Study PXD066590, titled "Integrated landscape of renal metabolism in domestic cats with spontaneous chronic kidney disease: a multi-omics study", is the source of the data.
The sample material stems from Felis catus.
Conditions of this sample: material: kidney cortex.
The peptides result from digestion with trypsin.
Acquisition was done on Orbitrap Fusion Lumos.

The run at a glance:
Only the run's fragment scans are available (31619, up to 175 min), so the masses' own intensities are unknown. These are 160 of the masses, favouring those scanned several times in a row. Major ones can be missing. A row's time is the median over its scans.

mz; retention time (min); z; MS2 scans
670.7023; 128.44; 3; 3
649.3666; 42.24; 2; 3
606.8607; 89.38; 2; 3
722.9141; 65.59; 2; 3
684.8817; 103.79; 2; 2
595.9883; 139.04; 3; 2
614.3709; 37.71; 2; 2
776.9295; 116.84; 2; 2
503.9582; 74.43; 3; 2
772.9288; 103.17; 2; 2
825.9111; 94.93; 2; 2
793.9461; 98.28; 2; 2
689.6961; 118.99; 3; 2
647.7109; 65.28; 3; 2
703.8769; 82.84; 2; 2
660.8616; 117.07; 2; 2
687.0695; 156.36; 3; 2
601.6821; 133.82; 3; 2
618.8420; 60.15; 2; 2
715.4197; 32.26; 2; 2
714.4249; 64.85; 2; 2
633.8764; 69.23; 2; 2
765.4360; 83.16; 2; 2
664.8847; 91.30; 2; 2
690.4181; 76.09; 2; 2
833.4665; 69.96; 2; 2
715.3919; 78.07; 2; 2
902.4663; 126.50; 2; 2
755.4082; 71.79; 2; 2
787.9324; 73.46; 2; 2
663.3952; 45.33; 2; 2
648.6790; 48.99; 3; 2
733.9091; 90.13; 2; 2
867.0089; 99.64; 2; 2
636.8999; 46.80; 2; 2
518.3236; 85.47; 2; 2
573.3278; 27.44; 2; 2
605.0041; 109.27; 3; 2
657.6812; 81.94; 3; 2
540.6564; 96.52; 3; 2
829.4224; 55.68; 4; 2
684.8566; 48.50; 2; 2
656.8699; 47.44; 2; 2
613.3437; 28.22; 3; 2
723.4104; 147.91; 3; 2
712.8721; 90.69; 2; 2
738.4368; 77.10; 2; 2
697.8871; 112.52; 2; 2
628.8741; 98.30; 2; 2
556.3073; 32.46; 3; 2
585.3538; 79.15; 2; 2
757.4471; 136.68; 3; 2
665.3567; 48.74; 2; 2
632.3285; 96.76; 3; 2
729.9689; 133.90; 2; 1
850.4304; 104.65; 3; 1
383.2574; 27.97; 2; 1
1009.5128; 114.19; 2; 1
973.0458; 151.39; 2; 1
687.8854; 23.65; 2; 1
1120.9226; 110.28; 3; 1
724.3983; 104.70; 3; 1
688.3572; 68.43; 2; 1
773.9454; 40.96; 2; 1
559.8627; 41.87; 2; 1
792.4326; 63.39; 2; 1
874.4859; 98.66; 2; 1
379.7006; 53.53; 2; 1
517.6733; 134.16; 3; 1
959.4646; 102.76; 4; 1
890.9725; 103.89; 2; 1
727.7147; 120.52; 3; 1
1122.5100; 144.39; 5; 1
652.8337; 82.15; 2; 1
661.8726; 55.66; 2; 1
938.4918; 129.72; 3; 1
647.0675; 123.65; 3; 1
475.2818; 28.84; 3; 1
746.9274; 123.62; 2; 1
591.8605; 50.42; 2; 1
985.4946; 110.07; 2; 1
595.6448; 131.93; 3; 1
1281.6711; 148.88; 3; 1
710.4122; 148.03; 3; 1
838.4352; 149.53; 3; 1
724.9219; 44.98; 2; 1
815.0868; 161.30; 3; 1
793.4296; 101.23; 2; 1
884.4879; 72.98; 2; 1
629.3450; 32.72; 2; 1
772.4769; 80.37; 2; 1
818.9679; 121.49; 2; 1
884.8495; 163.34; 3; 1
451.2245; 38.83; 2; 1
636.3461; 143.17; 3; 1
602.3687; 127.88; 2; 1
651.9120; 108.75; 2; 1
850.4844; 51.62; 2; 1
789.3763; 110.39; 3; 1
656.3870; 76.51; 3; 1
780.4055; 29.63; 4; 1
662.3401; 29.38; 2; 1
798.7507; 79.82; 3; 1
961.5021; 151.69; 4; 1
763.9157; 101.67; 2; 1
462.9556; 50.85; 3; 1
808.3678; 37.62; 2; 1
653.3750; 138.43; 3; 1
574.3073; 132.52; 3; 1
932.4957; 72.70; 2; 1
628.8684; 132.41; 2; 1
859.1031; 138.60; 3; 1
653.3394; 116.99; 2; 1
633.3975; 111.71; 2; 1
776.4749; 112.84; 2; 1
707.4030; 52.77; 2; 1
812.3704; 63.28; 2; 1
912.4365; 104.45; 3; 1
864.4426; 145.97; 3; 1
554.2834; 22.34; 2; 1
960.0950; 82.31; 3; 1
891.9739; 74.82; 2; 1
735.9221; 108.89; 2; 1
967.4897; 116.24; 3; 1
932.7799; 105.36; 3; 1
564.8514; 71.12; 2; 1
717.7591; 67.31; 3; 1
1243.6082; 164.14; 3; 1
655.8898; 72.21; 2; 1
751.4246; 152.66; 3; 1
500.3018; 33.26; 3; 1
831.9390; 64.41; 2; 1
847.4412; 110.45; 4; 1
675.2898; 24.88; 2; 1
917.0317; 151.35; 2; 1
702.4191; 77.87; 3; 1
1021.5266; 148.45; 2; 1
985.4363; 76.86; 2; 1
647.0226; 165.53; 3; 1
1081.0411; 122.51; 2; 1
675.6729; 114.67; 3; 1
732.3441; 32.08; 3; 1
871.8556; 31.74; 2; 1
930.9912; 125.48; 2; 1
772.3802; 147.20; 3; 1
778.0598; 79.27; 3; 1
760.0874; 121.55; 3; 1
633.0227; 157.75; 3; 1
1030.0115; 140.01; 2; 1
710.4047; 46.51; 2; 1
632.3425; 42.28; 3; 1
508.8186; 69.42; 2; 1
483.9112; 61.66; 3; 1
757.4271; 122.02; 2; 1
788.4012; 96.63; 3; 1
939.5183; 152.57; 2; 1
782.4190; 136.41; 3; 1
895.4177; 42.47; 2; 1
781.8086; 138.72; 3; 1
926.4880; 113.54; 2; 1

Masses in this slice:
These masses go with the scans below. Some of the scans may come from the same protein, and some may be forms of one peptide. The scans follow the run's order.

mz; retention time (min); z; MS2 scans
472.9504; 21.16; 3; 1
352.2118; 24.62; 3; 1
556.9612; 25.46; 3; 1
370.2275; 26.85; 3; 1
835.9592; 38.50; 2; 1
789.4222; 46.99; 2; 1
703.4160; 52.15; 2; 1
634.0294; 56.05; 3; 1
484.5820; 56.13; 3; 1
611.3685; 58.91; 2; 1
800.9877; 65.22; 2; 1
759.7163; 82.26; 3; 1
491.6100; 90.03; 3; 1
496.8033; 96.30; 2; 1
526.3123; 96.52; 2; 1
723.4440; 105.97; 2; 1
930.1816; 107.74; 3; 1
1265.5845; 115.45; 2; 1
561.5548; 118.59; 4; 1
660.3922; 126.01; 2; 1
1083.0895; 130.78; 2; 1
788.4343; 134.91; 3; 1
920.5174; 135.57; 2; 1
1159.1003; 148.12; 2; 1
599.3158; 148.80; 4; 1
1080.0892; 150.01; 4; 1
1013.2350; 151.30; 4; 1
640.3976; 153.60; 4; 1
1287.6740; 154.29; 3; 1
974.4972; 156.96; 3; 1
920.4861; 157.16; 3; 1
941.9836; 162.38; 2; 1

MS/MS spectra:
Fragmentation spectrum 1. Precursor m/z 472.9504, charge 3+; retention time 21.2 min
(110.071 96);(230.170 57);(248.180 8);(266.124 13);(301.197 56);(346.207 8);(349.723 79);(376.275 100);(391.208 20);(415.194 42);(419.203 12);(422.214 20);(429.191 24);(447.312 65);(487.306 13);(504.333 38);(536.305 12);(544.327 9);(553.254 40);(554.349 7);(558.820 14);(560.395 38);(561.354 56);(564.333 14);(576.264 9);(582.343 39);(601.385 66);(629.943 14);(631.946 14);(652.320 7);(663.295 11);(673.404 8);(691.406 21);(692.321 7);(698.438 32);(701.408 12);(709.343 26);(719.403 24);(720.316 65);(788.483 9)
Fragment assignments: imm H = 110.07; cleaved tag = 230.17; y3++ = 301.20; y4++ = 349.72; y1 = 376.28; internal-PPSH = 419.20; y2-NH3 = 487.31; y2 = 504.33; a4 = 554.35; y8++ = 558.82; b4-H2O = 564.33; b4 = 582.34; y3 = 601.39; a5 = 691.41; y4 = 698.44; b5 = 719.40
Best match: [+229.1629]-APPSHPPQK[+229.1629] (firm)

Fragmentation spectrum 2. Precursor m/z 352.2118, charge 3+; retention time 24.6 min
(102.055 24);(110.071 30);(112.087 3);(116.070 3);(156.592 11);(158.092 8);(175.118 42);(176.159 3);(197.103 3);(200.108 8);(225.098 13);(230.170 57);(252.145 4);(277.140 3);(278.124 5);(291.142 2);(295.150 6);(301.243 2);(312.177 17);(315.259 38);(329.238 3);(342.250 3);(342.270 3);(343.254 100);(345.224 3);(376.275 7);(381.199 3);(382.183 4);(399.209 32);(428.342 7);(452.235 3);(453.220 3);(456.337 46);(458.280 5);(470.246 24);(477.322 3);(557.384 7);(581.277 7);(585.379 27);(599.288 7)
Fragment assignments: imm E = 102.06; imm H = 110.07; imm R-NH3 = 112.09; y2++ = 156.59; y1-NH3 = 158.09; y1 = 175.12; internal-SH-CO = 197.10; y3++ = 200.11; internal-SH = 225.10; cleaved tag = 230.17; y5-H2O++ = 291.14; y2-NH3 = 295.15; y2 = 312.18; a1 = 315.26; b1 = 343.25; y3-H2O = 381.20; y3-NH3 = 382.18; y3 = 399.21; a2 = 428.34; y4-H2O = 452.24; y4-NH3 = 453.22; b2 = 456.34; y4 = 470.25; a3 = 557.38; y5-H2O = 581.28; b3 = 585.38; y5 = 599.29
Best match: [+229.1629]-LLEASHR (firm)

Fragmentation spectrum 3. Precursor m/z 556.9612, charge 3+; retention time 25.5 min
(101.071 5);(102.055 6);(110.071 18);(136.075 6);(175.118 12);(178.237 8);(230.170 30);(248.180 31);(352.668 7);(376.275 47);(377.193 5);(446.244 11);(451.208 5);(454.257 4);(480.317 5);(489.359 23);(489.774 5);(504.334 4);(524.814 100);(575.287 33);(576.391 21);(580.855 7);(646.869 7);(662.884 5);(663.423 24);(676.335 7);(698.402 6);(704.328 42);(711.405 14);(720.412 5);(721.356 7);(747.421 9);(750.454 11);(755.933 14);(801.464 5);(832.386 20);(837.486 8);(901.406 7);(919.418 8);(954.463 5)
Fragment assignments: imm Q = 101.07; imm E = 102.06; cleaved tag = 230.17; y1 = 376.28; b2 = 446.24; y2 = 489.36; b3 = 575.29; y3 = 576.39; y4 = 663.42; a4 = 676.34; b4 = 704.33; y5 = 750.45; b5 = 832.39; y6 = 837.49; b6-H2O = 901.41; b6 = 919.42
Best match: [+229.1629]-SEEEQSSSSLK[+229.1629] (firm)

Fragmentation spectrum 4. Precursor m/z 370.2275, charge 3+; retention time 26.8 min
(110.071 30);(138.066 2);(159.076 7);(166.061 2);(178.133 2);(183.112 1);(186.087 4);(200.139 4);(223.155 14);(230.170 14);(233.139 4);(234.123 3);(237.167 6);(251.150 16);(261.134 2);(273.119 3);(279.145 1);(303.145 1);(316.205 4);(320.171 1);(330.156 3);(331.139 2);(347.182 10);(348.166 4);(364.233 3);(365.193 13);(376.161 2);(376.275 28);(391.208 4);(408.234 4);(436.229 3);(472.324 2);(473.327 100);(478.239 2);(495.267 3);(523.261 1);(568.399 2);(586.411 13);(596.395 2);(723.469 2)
Fragment assignments: imm H = 110.07; b2 = 159.08; internal-AN = 186.09; internal-LH-CO = 223.16; cleaved tag = 230.17; y2++ = 237.17; internal-LH = 251.15; b3 = 273.12; internal-LHL = 364.23; internal-NLH = 365.19; y1 = 376.28; internal-ANLH = 436.23; y2 = 473.33; a5 = 495.27; b5 = 523.26; y3-H2O = 568.40; y3 = 586.41; y4 = 723.47
Best match: SANLHLPK[+229.1629] (firm)

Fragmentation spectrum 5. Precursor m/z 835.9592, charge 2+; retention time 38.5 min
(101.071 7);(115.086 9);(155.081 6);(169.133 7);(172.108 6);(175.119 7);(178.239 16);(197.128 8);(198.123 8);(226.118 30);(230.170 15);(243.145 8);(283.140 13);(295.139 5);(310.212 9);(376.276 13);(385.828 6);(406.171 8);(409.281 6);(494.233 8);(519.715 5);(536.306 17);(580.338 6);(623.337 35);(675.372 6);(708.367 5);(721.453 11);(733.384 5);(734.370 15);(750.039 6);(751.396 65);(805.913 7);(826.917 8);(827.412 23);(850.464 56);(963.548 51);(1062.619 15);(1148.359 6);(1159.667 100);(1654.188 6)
Fragment assignments: imm Q = 101.07; internal-GP = 155.08; internal-PV-CO = 169.13; internal-PV = 197.13; internal-PQ-CO = 198.12; internal-PQ = 226.12; cleaved tag = 230.17; internal-GPQ = 283.14; internal-PVL = 310.21; y1 = 376.28; internal-PVLV = 409.28; b6-H2O = 494.23; y2 = 536.31; y8++ = 580.34; y3 = 623.34; b8 = 708.37; y4-H2O = 733.38; y4-NH3 = 734.37; y4 = 751.40; y5 = 850.46; y6 = 963.55; y7 = 1062.62; y8 = 1159.67
Best match: ASAGPQPVLVQSC[+57.0215]K[+229.1629] (firm)

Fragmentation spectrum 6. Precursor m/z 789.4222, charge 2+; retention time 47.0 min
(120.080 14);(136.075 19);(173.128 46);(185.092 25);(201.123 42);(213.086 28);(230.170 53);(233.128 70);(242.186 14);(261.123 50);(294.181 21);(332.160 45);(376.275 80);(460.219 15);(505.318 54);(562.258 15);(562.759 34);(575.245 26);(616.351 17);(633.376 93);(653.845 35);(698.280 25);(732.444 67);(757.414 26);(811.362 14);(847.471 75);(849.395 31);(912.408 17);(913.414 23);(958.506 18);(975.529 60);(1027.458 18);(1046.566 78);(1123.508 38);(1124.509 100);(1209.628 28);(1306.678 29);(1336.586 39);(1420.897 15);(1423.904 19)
Fragment assignments: -
Best match: no reliable match

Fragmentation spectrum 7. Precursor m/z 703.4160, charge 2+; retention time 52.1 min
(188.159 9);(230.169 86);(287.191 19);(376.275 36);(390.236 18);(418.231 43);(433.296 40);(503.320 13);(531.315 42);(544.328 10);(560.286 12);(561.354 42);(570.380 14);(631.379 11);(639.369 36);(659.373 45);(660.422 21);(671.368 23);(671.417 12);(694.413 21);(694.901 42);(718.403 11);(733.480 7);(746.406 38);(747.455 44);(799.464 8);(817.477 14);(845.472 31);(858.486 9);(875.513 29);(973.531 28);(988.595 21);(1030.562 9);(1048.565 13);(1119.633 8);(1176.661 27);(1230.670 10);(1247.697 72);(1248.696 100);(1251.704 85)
Fragment assignments: cleaved tag = 230.17; b1 = 287.19; y1 = 376.28; a2 = 390.24; b2 = 418.23; y2 = 433.30; a3 = 503.32; b3 = 531.32; y3-NH3 = 544.33; y3 = 561.35; a4 = 631.38; b4 = 659.37; y4 = 660.42; parent-H2O++ = 694.41; parent-NH3++ = 694.90; b5 = 746.41; y5 = 747.46; a6 = 817.48; b6 = 845.47; y6-NH3 = 858.49; y6 = 875.51; b7 = 973.53; y7 = 988.60; b8 = 1030.56; y8 = 1119.63
Best match: [+229.1629]-GMLQSVQGK[+229.1629] (firm)

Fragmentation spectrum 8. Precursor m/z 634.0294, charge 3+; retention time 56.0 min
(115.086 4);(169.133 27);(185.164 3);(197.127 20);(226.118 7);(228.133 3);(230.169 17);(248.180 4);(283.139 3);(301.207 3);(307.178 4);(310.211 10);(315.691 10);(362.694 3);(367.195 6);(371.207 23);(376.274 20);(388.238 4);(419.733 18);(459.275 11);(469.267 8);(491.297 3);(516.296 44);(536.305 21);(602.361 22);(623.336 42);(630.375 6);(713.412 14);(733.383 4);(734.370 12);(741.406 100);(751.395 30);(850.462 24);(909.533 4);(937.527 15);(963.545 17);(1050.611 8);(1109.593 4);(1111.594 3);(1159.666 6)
Relative to scan 5, the neutral mass is about 229.16 Da heavier. Recurring here: that scan's y1, y2, y3, y4, y5, y6 and y8. Moved by the same mass: that scan's b8 to 937.53.
Fragment assignments: internal-PV-CO = 169.13; internal-PV = 197.13; internal-PQ = 226.12; internal-VQ = 228.13; cleaved tag = 230.17; internal-GPQ = 283.14; b1 = 301.21; internal-PVL = 310.21; y4-H2O++ = 367.20; y1 = 376.27; b2 = 388.24; b3 = 459.28; b4 = 516.30; y2 = 536.31; y3 = 623.34; a6 = 713.41; y4-H2O = 733.38; y4-NH3 = 734.37; b6 = 741.41; y4 = 751.40; y5 = 850.46; a8 = 909.53; b8 = 937.53; y6 = 963.55; b9 = 1050.61; y8 = 1159.67
Best match: [+229.1629]-ASAGPQPVLVQSC[+57.0215]K[+229.1629] (firm)

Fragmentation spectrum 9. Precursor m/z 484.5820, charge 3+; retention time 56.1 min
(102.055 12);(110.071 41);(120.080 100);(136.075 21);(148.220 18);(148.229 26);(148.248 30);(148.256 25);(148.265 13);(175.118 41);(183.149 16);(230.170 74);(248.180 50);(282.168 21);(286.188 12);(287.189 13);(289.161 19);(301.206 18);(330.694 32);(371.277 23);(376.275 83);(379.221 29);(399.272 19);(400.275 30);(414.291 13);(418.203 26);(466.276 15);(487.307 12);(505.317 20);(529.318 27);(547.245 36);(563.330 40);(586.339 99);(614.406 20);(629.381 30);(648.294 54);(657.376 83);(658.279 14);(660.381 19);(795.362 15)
Fragment assignments: imm E = 102.06; imm F = 120.08; y1 = 175.12; cleaved tag = 230.17; y2 = 289.16; b1 = 301.21; b2 = 414.29; y3 = 418.20; b3 = 529.32; y4 = 547.25; b4 = 586.34; a5 = 629.38; y5 = 648.29; b5 = 657.38; y6 = 795.36
Best match: [+229.1629]-ALDGAFTEENR (firm)

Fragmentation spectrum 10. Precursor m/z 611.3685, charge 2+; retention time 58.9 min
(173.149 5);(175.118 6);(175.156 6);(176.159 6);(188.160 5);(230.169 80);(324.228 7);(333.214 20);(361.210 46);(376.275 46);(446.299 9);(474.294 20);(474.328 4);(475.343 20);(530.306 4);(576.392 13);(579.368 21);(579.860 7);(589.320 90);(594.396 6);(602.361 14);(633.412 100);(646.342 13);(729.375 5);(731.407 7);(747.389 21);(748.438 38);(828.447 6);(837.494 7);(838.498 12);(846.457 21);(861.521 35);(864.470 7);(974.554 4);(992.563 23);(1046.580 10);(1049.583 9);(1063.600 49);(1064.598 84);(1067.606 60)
Fragment assignments: cleaved tag = 230.17; a1 = 333.21; b1 = 361.21; y1 = 376.28; a2 = 446.30; b2 = 474.29; y2 = 475.34; y3 = 576.39; b3 = 589.32; parent-H2O++ = 602.36; y4 = 633.41; b4 = 646.34; b5-H2O = 729.38; y5-NH3 = 731.41; b5 = 747.39; y5 = 748.44; b6-H2O = 828.45; b6 = 846.46; y6 = 861.52
Best match: [+229.1629]-MLDGTVK[+229.1629] (firm)

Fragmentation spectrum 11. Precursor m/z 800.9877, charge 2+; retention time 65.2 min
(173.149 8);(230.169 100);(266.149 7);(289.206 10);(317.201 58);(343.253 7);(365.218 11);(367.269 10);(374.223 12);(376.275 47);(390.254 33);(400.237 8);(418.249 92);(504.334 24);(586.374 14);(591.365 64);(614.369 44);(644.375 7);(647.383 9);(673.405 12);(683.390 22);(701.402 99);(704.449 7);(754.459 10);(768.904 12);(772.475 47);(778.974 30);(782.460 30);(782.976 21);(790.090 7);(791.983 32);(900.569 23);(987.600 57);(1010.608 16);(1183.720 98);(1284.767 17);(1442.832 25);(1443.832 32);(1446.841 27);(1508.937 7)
Fragment assignments: cleaved tag = 230.17; a1 = 289.21; b1 = 317.20; y1 = 376.28; a2 = 390.25; b2-H2O = 400.24; b2 = 418.25; y2 = 504.33; a4 = 586.37; y3 = 591.37; b4 = 614.37; a5 = 673.41; b5-H2O = 683.39; b5 = 701.40; y4 = 704.45; b6-H2O = 782.46; parent-H2O++ = 791.98; y6 = 900.57; y7 = 987.60; b8 = 1010.61; y9 = 1183.72; y10 = 1284.77
Best match: [+229.1629]-STPVSVPISQK[+229.1629] (firm)

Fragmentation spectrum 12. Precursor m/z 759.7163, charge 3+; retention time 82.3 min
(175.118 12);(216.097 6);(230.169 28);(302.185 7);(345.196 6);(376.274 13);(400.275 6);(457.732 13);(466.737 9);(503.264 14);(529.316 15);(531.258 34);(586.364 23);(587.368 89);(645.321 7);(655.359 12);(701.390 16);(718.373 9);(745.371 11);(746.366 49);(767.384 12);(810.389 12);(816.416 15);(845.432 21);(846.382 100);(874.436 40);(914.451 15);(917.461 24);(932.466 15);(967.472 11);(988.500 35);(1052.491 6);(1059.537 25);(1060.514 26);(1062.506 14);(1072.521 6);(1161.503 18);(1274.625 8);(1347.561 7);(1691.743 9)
Fragment assignments: y1 = 175.12; cleaved tag = 230.17; b2 = 400.28; b3 = 529.32; y5 = 586.36; y6 = 701.39; a5 = 718.37; b5 = 746.37; y7 = 816.42; b6 = 845.43; b7-H2O = 914.45; y8 = 917.46; b7 = 932.47; y9 = 988.50; y10 = 1059.54; b9-H2O = 1072.52; y12 = 1274.63
Best match: [+229.1629]-AVEGC[+57.0215]VSASQAATDDGQLLR (firm)

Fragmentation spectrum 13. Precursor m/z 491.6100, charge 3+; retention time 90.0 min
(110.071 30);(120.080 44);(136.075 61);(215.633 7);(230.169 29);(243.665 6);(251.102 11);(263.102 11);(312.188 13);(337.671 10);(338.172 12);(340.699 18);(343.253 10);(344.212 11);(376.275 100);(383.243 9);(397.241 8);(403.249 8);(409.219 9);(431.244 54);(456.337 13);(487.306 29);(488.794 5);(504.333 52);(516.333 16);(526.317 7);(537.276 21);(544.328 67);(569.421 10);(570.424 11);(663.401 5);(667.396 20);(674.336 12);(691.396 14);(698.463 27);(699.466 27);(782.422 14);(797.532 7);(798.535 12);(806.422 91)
Fragment assignments: imm F = 120.08; imm Y = 136.08; cleaved tag = 230.17; internal-FD = 263.10; b1 = 344.21; y1 = 376.28; a2 = 403.25; b2 = 431.24; y2-NH3 = 487.31; y2 = 504.33; a3 = 516.33; b3-H2O = 526.32; b3 = 544.33; a4 = 663.40; y3 = 667.40; b4 = 691.40; y4 = 782.42; b5 = 806.42
Best match: [+229.1629]-NSLFDYQK[+229.1629] (firm)
Probable co-eluting peptide: [+229.1629]-LILEVHQFSR/3 at m/z 490.96, with y3 = 409.22; b2 = 456.34; y4 = 537.28; b3 = 569.42; y5 = 674.34; b4 = 698.46; b5 = 797.53

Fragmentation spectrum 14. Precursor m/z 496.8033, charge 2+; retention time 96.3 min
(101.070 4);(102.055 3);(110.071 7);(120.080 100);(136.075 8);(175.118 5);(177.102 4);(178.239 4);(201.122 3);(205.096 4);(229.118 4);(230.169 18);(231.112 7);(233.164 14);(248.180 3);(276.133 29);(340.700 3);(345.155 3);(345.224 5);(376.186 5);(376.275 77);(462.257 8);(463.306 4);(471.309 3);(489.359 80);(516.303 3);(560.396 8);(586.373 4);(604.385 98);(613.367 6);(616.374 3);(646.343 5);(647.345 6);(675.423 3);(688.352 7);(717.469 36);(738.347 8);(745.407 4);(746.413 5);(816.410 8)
Fragment assignments: a2 = 101.07; imm F = 120.08; internal-GF-CO = 177.10; internal-LD-CO = 201.12; internal-GF = 205.10; internal-LD = 229.12; cleaved tag = 230.17; b3 = 276.13; internal-FLD = 376.19; y1 = 376.28; y2 = 489.36; y3-H2O = 586.37; y3 = 604.39; y4 = 717.47
Best match: AGFLDLK[+229.1629] (good)

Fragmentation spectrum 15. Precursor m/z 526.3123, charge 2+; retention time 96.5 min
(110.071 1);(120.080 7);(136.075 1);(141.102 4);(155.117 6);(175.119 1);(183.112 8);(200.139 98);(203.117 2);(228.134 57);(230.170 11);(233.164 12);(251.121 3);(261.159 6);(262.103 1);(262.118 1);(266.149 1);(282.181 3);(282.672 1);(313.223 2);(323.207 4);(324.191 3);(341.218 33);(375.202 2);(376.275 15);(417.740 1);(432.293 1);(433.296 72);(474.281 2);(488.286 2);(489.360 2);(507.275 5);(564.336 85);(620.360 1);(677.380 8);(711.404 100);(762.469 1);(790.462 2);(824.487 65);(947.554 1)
Fragment assignments: imm F = 120.08; a2 = 200.14; b2 = 228.13; cleaved tag = 230.17; internal-LF-CO = 233.16; internal-LF = 261.16; a3 = 313.22; b3-H2O = 323.21; b3-NH3 = 324.19; b3 = 341.22; y1 = 376.28; y2 = 433.30; b4 = 488.29; y3 = 564.34; y4 = 711.40; y5 = 824.49
Best match: NILFMGK[+229.1629] (firm)

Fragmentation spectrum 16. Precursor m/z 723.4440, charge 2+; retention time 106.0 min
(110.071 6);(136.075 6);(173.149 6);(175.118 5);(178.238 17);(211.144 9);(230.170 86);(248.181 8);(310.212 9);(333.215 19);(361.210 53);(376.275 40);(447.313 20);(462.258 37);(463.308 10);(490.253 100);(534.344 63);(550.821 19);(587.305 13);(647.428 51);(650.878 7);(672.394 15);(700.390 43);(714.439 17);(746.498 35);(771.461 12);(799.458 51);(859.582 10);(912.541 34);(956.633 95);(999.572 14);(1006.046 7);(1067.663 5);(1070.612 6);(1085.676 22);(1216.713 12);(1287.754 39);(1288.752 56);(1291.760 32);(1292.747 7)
Fragment assignments: internal-PI = 211.14; cleaved tag = 230.17; internal-PIV = 310.21; a1 = 333.22; b1 = 361.21; y1 = 376.28; y2 = 447.31; a2 = 462.26; b2 = 490.25; y3 = 534.34; b3 = 587.31; y4 = 647.43; a4 = 672.39; b4 = 700.39; parent-H2O++ = 714.44; y5 = 746.50; a5 = 771.46; b5 = 799.46; y6 = 859.58; b6 = 912.54; y7 = 956.63; b7 = 999.57; y8-H2O = 1067.66; b8 = 1070.61; y8 = 1085.68
Best match: [+229.1629]-MEPIVISAK[+229.1629] (firm)

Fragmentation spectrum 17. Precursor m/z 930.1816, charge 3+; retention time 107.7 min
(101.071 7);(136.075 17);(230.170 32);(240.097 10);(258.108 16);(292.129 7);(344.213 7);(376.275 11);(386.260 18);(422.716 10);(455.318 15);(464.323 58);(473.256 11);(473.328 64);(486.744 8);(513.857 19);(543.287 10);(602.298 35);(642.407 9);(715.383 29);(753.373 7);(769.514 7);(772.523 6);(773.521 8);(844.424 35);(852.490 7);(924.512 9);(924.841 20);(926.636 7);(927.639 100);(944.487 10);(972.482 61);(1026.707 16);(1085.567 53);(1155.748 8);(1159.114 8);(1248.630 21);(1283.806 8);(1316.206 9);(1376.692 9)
Fragment assignments: imm Q = 101.07; imm Y = 136.08; cleaved tag = 230.17; internal-EQ-H2O = 240.10; internal-EQ = 258.11; internal-YQ = 292.13; b1 = 344.21; y1 = 376.28; y2-H2O = 455.32; y4++ = 464.32; b2 = 473.26; y2 = 473.33; y5++ = 513.86; b3 = 602.30; y7++ = 642.41; b4 = 715.38; b5 = 844.42; y10++ = 852.49; parent-NH3+++ = 924.51; parent-NH3+++ isotope = 924.84; y4 = 927.64; a6 = 944.49; b6 = 972.48; y5 = 1026.71; b7 = 1085.57; y6 = 1155.75; b8 = 1248.63; y7 = 1283.81; b9 = 1376.69
Best match: [+229.1629]-NEELEQLYQEQEVPK[+229.1629]PK[+229.1629] (firm)

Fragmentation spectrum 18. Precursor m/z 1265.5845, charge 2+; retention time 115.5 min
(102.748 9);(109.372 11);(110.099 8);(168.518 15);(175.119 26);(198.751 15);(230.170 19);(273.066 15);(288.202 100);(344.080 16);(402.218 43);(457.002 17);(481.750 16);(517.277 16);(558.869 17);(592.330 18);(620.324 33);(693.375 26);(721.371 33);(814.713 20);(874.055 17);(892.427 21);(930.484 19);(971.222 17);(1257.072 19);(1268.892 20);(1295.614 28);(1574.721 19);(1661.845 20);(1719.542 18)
Fragment assignments: y1 = 175.12; cleaved tag = 230.17; y2 = 288.20; b2 = 402.22; a4 = 592.33; b4 = 620.32; a5 = 693.38; b5 = 721.37; b7 = 892.43; parent-NH3++ = 1257.07; y11 = 1295.61
Best match: [+229.1629]-GDFATGNNNDNTFSQVSEDLR (good)

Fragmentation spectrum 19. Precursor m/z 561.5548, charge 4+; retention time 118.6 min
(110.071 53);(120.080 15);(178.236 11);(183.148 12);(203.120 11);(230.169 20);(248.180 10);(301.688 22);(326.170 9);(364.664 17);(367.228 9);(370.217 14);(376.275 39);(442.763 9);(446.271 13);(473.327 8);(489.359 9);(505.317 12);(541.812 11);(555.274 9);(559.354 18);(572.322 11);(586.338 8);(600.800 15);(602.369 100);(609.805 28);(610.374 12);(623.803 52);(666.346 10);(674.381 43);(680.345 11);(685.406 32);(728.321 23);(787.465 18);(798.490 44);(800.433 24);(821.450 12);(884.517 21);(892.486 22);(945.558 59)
Fragment assignments: imm H = 110.07; cleaved tag = 230.17; internal-PLD = 326.17; y8++ = 442.76; y4 = 446.27; b8++ = 555.27; y5 = 559.35; b3 = 586.34; b9++ = 623.80; y6 = 674.38; b10++ = 680.35; b4 = 685.41; y7 = 787.47; b5 = 800.43; y8 = 884.52
Best match: [+229.1629]-LNEVDHN[+0.9840]GHLPLDLALSR (good)

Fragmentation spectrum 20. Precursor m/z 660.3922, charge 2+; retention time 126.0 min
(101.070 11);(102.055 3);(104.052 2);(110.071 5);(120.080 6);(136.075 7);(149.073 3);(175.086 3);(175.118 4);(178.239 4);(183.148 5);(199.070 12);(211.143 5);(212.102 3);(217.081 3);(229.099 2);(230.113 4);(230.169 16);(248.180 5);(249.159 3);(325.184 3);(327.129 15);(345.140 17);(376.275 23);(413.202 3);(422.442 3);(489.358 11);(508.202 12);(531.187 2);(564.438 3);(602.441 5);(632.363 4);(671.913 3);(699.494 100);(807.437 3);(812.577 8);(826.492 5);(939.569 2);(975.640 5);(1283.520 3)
Fragment assignments: imm Q = 101.07; imm Y = 136.08; internal-LP-CO = 183.15; b2-H2O = 199.07; internal-LP = 211.14; internal-TQ-H2O = 212.10; b2 = 217.08; internal-TQ = 230.11; cleaved tag = 230.17; b3-H2O = 327.13; b3 = 345.14; y1 = 376.28; y2 = 489.36; b4 = 508.20; y3 = 602.44; y4 = 699.49; y5 = 812.58; y6 = 975.64
Best match: DTQYLPLLK[+229.1629] (firm)

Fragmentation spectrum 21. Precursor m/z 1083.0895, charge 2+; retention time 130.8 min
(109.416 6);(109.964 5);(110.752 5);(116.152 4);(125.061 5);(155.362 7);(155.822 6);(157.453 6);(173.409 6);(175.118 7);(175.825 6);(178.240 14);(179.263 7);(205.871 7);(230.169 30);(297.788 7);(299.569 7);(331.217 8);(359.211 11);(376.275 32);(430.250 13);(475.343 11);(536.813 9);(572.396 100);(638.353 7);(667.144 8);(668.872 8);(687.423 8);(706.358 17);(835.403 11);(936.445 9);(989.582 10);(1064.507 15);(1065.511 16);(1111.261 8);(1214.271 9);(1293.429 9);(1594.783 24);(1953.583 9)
Fragment assignments: cleaved tag = 230.17; a1 = 331.22; b1 = 359.21; y1 = 376.28; b2 = 430.25; y2 = 475.34; y3 = 572.40; y4 = 687.42; b4 = 706.36; b5 = 835.40; b6 = 936.45; b7 = 1064.51; b7 isotope = 1065.51
Best match: [+229.1629]-EAFEETQLTSLDPVK[+229.1629] (firm)

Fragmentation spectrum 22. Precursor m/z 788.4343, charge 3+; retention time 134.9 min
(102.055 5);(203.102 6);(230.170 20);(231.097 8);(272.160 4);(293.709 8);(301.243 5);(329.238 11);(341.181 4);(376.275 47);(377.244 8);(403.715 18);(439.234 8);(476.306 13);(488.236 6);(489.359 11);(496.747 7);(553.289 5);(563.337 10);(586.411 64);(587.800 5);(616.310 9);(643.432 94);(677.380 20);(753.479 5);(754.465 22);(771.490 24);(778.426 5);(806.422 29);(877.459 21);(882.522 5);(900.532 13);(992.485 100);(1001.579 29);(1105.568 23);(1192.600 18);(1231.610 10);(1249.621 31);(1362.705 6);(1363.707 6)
Fragment assignments: imm E = 102.06; internal-TE-CO = 203.10; cleaved tag = 230.17; internal-TE = 231.10; internal-GIT = 272.16; y3++ = 293.71; a1 = 301.24; b1 = 329.24; y1 = 376.28; b2 = 476.31; y2 = 489.36; b3 = 563.34; y3 = 586.41; y4 = 643.43; b4 = 677.38; y5-NH3 = 754.47; y5 = 771.49; a5 = 778.43; b5 = 806.42; b6 = 877.46; y6-H2O = 882.52; y6 = 900.53; b7 = 992.49; y7 = 1001.58; b8 = 1105.57; b9 = 1192.60; b10-H2O = 1231.61; b10 = 1249.62; b11 = 1362.71; b11 isotope = 1363.71
Best match: [+229.1629]-VFSNEADLSGITEQGPLK[+229.1629] (firm)

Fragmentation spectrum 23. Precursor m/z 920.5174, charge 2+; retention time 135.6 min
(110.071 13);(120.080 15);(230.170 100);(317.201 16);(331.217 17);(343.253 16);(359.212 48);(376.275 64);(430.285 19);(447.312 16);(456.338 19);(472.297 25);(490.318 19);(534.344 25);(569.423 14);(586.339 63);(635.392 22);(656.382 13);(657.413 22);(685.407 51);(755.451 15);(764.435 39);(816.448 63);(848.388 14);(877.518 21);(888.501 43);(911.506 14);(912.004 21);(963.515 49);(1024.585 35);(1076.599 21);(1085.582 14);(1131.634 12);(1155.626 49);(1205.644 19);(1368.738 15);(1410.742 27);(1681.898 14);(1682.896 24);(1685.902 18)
Fragment assignments: imm F = 120.08; cleaved tag = 230.17; a1 = 331.22; b1 = 359.21; y1 = 376.28; y2-NH3 = 430.29; y2 = 447.31; b2 = 472.30; y3 = 534.34; b3 = 586.34; y4 = 635.39; a4 = 657.41; b4 = 685.41; y5 = 764.44; b5 = 816.45; y6 = 877.52; parent-H2O++ = 911.51; parent-NH3++ = 912.00; b6 = 963.52; y7 = 1024.59; b7 = 1076.60; y8 = 1155.63; b8 = 1205.64; y10 = 1368.74
Best match: [+229.1629]-ELNVMFIETSAK[+229.1629] (firm)

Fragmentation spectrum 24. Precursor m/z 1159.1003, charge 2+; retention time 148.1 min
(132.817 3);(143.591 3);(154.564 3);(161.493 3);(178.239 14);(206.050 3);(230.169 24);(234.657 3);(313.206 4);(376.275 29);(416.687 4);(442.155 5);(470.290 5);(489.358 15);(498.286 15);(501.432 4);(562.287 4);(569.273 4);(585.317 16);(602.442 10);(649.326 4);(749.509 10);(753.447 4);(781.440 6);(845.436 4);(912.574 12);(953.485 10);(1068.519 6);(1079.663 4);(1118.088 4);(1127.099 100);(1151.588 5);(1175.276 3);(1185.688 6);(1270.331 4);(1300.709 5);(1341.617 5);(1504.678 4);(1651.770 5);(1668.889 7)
Fragment assignments: cleaved tag = 230.17; y1 = 376.28; y2 = 489.36; b3-CH4SO = 498.29; b3 = 562.29; b4-CH4SO = 585.32; y3 = 602.44; y4 = 749.51; b6-CH4SO = 781.44; b6 = 845.44; y5 = 912.57; b8-CH4SO = 953.49; b9-CH4SO = 1068.52; parent-CH4SO++ = 1127.10; y7 = 1185.69; y8 = 1300.71; y12 = 1668.89
Best match: [+229.1629]-M[+15.9949]GQSPVGDDC[+57.0215]LYFLLK[+229.1629] (firm)

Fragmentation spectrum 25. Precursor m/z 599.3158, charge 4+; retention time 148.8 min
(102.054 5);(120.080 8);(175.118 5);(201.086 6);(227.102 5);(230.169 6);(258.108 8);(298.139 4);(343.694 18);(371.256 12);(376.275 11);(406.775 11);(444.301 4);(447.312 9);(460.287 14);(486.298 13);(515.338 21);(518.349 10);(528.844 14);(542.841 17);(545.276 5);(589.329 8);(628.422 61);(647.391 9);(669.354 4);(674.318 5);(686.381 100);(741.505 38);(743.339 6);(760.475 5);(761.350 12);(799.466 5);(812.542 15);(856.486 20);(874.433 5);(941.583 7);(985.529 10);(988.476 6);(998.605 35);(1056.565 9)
Fragment assignments: imm E = 102.05; imm F = 120.08; cleaved tag = 230.17; y1 = 376.28; y2 = 447.31; y3 = 518.35; b3 = 545.28; y4 = 647.39; b4 = 674.32; b5-H2O = 743.34; y5 = 760.48; b5 = 761.35; b6 = 874.43; b7 = 988.48
Best match: [+229.1629]-EADESLNFEEQILEAAK[+229.1629] (firm)
Probable co-eluting peptide: [+229.1629]-TIAIIAEGIPEALTR/3 at m/z 599.69, with y1 = 175.12; b2 = 444.30; y4 = 460.29; b3 = 515.34; y5 = 589.33; b4 = 628.42; y6 = 686.38; b5 = 741.51; y7 = 799.47; b6 = 812.54; y8 = 856.49; b7 = 941.58; y9 = 985.53; b8 = 998.61; y10 = 1056.57

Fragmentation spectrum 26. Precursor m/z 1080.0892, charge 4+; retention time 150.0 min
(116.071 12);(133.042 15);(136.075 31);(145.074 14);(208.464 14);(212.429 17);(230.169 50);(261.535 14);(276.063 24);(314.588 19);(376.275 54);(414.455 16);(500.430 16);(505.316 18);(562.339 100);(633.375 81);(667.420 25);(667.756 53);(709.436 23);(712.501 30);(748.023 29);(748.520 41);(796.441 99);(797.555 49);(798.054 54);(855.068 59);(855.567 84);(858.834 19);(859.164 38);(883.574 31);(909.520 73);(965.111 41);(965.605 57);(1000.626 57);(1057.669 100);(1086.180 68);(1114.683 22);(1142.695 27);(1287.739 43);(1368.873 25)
Fragment assignments: imm C(cam) = 133.04; imm Y = 136.08; cleaved tag = 230.17; internal-C[+57.0215]D = 276.06; y1 = 376.28; y2 = 505.32; y3 = 562.34; y4 = 633.38; b13+++ = 667.42; b13+++ isotope = 667.76; b7++ = 712.50; b8++ = 748.02; b8++ isotope = 748.52; y5 = 796.44; b9++ = 797.56; b9++ isotope = 798.05; b10++ = 855.07; b10++ isotope = 855.57; b11++ = 883.57; y6 = 909.52; b12++ = 965.11; b12++ isotope = 965.61; b13++ = 1000.63; b17++ = 1142.70
Best match: [+229.1629]-VK[+229.1629]K[+229.1629]PVIAAVN[+0.9840]GYALGGGC[+57.0215]ELAMMC[+57.0215]DIIYAGEK[+229.1629] as its M+1 isotope (good)

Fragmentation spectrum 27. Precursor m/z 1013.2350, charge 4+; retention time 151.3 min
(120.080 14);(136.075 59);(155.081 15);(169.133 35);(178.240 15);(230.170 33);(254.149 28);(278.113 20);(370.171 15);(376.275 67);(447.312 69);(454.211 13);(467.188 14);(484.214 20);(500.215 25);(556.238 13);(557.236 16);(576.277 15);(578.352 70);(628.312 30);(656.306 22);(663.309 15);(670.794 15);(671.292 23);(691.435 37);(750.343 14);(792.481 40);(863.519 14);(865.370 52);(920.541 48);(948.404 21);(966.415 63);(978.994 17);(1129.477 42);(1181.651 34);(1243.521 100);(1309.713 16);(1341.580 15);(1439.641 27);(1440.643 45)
Fragment assignments: imm F = 120.08; imm Y = 136.08; internal-PG = 155.08; cleaved tag = 230.17; internal-VPG = 254.15; internal-YN = 278.11; internal-PSAN = 370.17; y1 = 376.28; y2 = 447.31; internal-PSANN = 484.21; internal-PGVMD = 500.22; internal-PGVMDG = 557.24; b2 = 576.28; y3 = 578.35; b3 = 663.31; y4 = 691.44; b4 = 750.34; y5 = 792.48; y6 = 863.52; b5 = 865.37; y7 = 920.54; b6-H2O = 948.40; b6 = 966.42; b7 = 1129.48; y10 = 1181.65; b8 = 1243.52; y11 = 1309.71; b10 = 1439.64; b10 isotope = 1440.64
Best match: [+229.1629]-C[+57.0215]WSSDTYNPVPGVMDGVPSANNYQGGFGATLMAK[+229.1629] (firm)

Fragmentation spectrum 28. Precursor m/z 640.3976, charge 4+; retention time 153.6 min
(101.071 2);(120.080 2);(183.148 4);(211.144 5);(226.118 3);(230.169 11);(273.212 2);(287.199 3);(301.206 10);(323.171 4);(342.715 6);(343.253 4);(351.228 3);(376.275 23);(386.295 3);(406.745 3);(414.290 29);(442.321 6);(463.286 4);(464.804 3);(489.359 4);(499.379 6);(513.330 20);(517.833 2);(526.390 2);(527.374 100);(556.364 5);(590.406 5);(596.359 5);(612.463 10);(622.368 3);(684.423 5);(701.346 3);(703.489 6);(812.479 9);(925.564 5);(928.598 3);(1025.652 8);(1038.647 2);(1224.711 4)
Fragment assignments: imm Q = 101.07; cleaved tag = 230.17; internal-PPQ = 323.17; b1 = 343.25; y1 = 376.28; b2 = 442.32; y6++ = 464.80; y2 = 489.36; y7++ = 513.33; b3 = 556.36; y3 = 590.41; b4 = 684.42; y4 = 703.49; b5 = 812.48; b6 = 925.56; y6 = 928.60; y7 = 1025.65; b7 = 1038.65; b9 = 1224.71
Best match: [+229.1629]-LVNQQLLADPLVPPQLTIK[+229.1629] (firm)

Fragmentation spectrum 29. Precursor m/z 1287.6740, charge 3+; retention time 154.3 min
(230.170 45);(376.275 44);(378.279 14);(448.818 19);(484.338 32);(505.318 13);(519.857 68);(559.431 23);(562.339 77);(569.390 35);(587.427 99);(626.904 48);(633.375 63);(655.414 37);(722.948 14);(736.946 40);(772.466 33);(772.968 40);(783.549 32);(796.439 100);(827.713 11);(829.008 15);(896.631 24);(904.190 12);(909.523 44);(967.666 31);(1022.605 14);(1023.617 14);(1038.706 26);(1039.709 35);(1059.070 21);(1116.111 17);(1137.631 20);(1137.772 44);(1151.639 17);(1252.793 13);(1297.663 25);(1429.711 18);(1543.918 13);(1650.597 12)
Fragment assignments: cleaved tag = 230.17; y1 = 376.28; b4++ = 448.82; b5++ = 484.34; y2 = 505.32; b6++ = 519.86; a1 = 559.43; y3 = 562.34; b7++ = 569.39; b1 = 587.43; b8++ = 626.90; y4 = 633.38; b9++ = 655.41; b10++ = 736.95; b11++ = 772.47; b11++ isotope = 772.97; b3 = 783.55; y5 = 796.44; b12++ = 829.01; b4 = 896.63; y6 = 909.52; b5 = 967.67; y7 = 1022.61; y7 isotope = 1023.62; b6 = 1038.71; b6 isotope = 1039.71; b17++ = 1059.07; y8 = 1137.63; b7 = 1137.77; b8 = 1252.79; y9 = 1297.66; b11 = 1543.92
Best match: [+229.1629]-K[+229.1629]PVIAAVN[+0.9840]GYALGGGC[+57.0215]ELAMMC[+57.0215]DIIYAGEK[+229.1629] as its M+1 isotope (good)

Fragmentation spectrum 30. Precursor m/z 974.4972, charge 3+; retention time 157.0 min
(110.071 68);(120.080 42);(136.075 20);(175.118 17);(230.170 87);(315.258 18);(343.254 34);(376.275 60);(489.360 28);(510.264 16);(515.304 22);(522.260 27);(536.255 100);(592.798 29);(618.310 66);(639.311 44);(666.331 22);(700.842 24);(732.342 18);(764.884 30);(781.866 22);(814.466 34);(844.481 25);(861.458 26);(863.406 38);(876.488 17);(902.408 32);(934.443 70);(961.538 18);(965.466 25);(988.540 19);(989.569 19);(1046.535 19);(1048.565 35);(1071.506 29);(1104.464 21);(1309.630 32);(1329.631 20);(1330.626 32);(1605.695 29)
Fragment assignments: imm H = 110.07; imm F = 120.08; cleaved tag = 230.17; y1 = 376.28; y2 = 489.36; b7++ = 536.26; b8++ = 592.80; b9++ = 666.33; b11++ = 781.87; b5 = 863.41; y5 = 876.49; b6 = 934.44; y6 = 989.57; b7 = 1071.51
Best match: [+229.1629]-FQQDDAHIFC[+57.0215]AIEQIEEEIK[+229.1629] (firm)

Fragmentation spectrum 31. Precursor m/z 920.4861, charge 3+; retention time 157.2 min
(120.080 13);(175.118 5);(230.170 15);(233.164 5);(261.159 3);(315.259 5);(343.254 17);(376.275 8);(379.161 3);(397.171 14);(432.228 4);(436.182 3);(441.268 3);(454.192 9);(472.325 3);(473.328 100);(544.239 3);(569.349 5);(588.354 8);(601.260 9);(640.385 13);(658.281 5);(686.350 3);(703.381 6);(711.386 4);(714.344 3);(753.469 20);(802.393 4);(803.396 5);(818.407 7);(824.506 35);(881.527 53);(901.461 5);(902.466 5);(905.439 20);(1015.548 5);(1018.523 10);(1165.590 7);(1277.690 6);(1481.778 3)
Fragment assignments: imm F = 120.08; cleaved tag = 230.17; internal-LF-CO = 233.16; internal-LF = 261.16; a1 = 315.26; b1 = 343.25; y1 = 376.28; internal-PPSD = 397.17; y2 = 473.33; internal-PPSDF = 544.24; b3 = 569.35; y3 = 588.35; internal-PPSDFG = 601.26; b4 = 640.39; y4-NH3 = 686.35; y4 = 703.38; b5 = 753.47; y5 = 818.41; b6 = 824.51; b7 = 881.53; y6 = 905.44; y7 = 1018.52; y8 = 1165.59; b11 = 1277.69; b13 = 1481.78
Best match: [+229.1629]-IPEALAGPPSDFGLFLSDDDPK[+229.1629] (firm)

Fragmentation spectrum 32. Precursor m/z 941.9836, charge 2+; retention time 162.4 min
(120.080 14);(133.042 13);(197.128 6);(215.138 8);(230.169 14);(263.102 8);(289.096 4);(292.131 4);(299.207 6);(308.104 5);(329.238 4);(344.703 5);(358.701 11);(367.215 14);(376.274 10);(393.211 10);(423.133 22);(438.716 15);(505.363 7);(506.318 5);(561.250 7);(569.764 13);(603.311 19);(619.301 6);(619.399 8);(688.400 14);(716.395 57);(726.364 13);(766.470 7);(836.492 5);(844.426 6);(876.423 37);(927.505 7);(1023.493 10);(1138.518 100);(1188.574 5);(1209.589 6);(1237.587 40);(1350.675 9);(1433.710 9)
Fragment assignments: imm F = 120.08; imm C(cam) = 133.04; internal-LT-H2O = 197.13; internal-LT = 215.14; cleaved tag = 230.17; internal-FD = 263.10; internal-C[+57.0215]F = 308.10; b1 = 329.24; internal-C[+57.0215]FD = 423.13; b3 = 603.31; a4 = 688.40; b4 = 716.40; b5 = 876.42; b6 = 1023.49; b7 = 1138.52; a8 = 1209.59; b8 = 1237.59; b9 = 1350.68; b10-H2O = 1433.71
Best match: [+229.1629]-VC[+57.0215]NIC[+57.0215]FDVLTLGGVS (firm)

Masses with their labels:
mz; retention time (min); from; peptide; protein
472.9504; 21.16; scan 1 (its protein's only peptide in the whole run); [+229.1629]-APPSHPPQK[+229.1629]; CAP2 (rests on one peptide)
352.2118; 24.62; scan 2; [+229.1629]-LLEASHR; Aspartate dehydrogenase domain-containing protein (A0ABI8AKY7)
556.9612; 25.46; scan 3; [+229.1629]-SEEEQSSSSLK[+229.1629]; HNRNPC
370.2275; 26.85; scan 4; SANLHLPK[+229.1629]; SERPINA4
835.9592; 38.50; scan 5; ASAGPQPVLVQSC[+57.0215]K[+229.1629]; TLN1
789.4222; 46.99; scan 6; unknown; -
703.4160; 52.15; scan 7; [+229.1629]-GMLQSVQGK[+229.1629]; NDUFS1
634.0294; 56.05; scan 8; [+229.1629]-ASAGPQPVLVQSC[+57.0215]K[+229.1629]; TLN1
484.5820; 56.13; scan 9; [+229.1629]-ALDGAFTEENR; TLN1
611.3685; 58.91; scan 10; [+229.1629]-MLDGTVK[+229.1629]; TLN1
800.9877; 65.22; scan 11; [+229.1629]-STPVSVPISQK[+229.1629]; PDCD6IP
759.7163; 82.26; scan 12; [+229.1629]-AVEGC[+57.0215]VSASQAATDDGQLLR; TLN1
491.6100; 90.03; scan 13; [+229.1629]-NSLFDYQK[+229.1629]; FGA
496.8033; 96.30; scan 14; AGFLDLK[+229.1629]; TLN1
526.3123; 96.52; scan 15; NILFMGK[+229.1629]; SERPINA4
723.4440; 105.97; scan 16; [+229.1629]-MEPIVISAK[+229.1629]; TLN1
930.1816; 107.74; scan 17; [+229.1629]-NEELEQLYQEQEVPK[+229.1629]PK[+229.1629]; PNPO
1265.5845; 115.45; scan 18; [+229.1629]-GDFATGNNNDNTFSQVSEDLR; FGA
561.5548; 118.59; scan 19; [+229.1629]-LNEVDHN[+0.9840]GHLPLDLALSR; ANKFY1
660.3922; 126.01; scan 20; DTQYLPLLK[+229.1629]; FGA
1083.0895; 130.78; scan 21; [+229.1629]-EAFEETQLTSLDPVK[+229.1629]; PNPO
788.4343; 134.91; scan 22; [+229.1629]-VFSNEADLSGITEQGPLK[+229.1629]; SERPINA4
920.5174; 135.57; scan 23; [+229.1629]-ELNVMFIETSAK[+229.1629]; RAB6A
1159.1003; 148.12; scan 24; [+229.1629]-M[+15.9949]GQSPVGDDC[+57.0215]LYFLLK[+229.1629]; NNMT
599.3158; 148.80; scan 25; [+229.1629]-EADESLNFEEQILEAAK[+229.1629]; TLN1
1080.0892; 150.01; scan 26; [+229.1629]-VK[+229.1629]K[+229.1629]PVIAAVN[+0.9840]GYALGGGC[+57.0215]ELAMMC[+57.0215]DIIYAGEK[+229.1629] as its M+1 isotope; Enoyl-CoA hydratase, mitochondrial (A0ABI7X9J1)
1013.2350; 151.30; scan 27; [+229.1629]-C[+57.0215]WSSDTYNPVPGVMDGVPSANNYQGGFGATLMAK[+229.1629]; HIBADH
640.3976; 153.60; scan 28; [+229.1629]-LVNQQLLADPLVPPQLTIK[+229.1629]; NDUFS1
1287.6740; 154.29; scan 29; [+229.1629]-K[+229.1629]PVIAAVN[+0.9840]GYALGGGC[+57.0215]ELAMMC[+57.0215]DIIYAGEK[+229.1629] as its M+1 isotope; Enoyl-CoA hydratase, mitochondrial (A0ABI7X9J1)
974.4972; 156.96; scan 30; [+229.1629]-FQQDDAHIFC[+57.0215]AIEQIEEEIK[+229.1629]; TARS1
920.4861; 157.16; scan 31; [+229.1629]-IPEALAGPPSDFGLFLSDDDPK[+229.1629]; TLN1
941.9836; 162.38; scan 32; [+229.1629]-VC[+57.0215]NIC[+57.0215]FDVLTLGGVS; ANKFY1

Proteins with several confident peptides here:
- Scans 4, 15 and 22: 3 peptides of Serpin domain-containing protein (SERPINA4, A0ABI7Y024). These scans cover residues 374-381, 402-419 and 472-478 of its 500 residues.
- Scans 5, 8, 9, 10, 12, 14, 16, 25 and 31: 8 peptides of Talin 1 (TLN1, A0ABI7X3T2). These scans cover residues 36-57, 92-98, 257-263, 746-765, 944-957, 1545-1555, 1596-1604 and 2334-2350 of its 2541 residues.
- Scans 7 and 28: 2 peptides of NADH-ubiquinone oxidoreductase 75 kDa subunit, mitochondrial (NDUFS1, A0ABI7ZB33). These scans cover residues 292-300 and 638-656 of its 691 residues.
- Scans 13, 18 and 20: 3 peptides of Fibrinogen alpha chain (FGA, A0ABI7Z0H7). These scans cover residues 90-97, 115-135 and 217-225 of its 901 residues.
- Scans 17 and 21: 2 peptides of pyridoxal 5'-phosphate synthase (PNPO, A0ABI8AJ43). These scans cover residues 45-59 and 187-203 of its 260 residues.
- Scans 19 and 32: 2 peptides of Ankyrin repeat and FYVE domain containing 1 (ANKFY1, A0ABI7XGR6). These scans cover residues 269-286 and 1168-1182 of its 1182 residues.
- Scans 26 and 29: 2 peptides of Enoyl-CoA hydratase, mitochondrial (A0ABI7X9J1). These scans cover residues 350-381 of its 514 residues.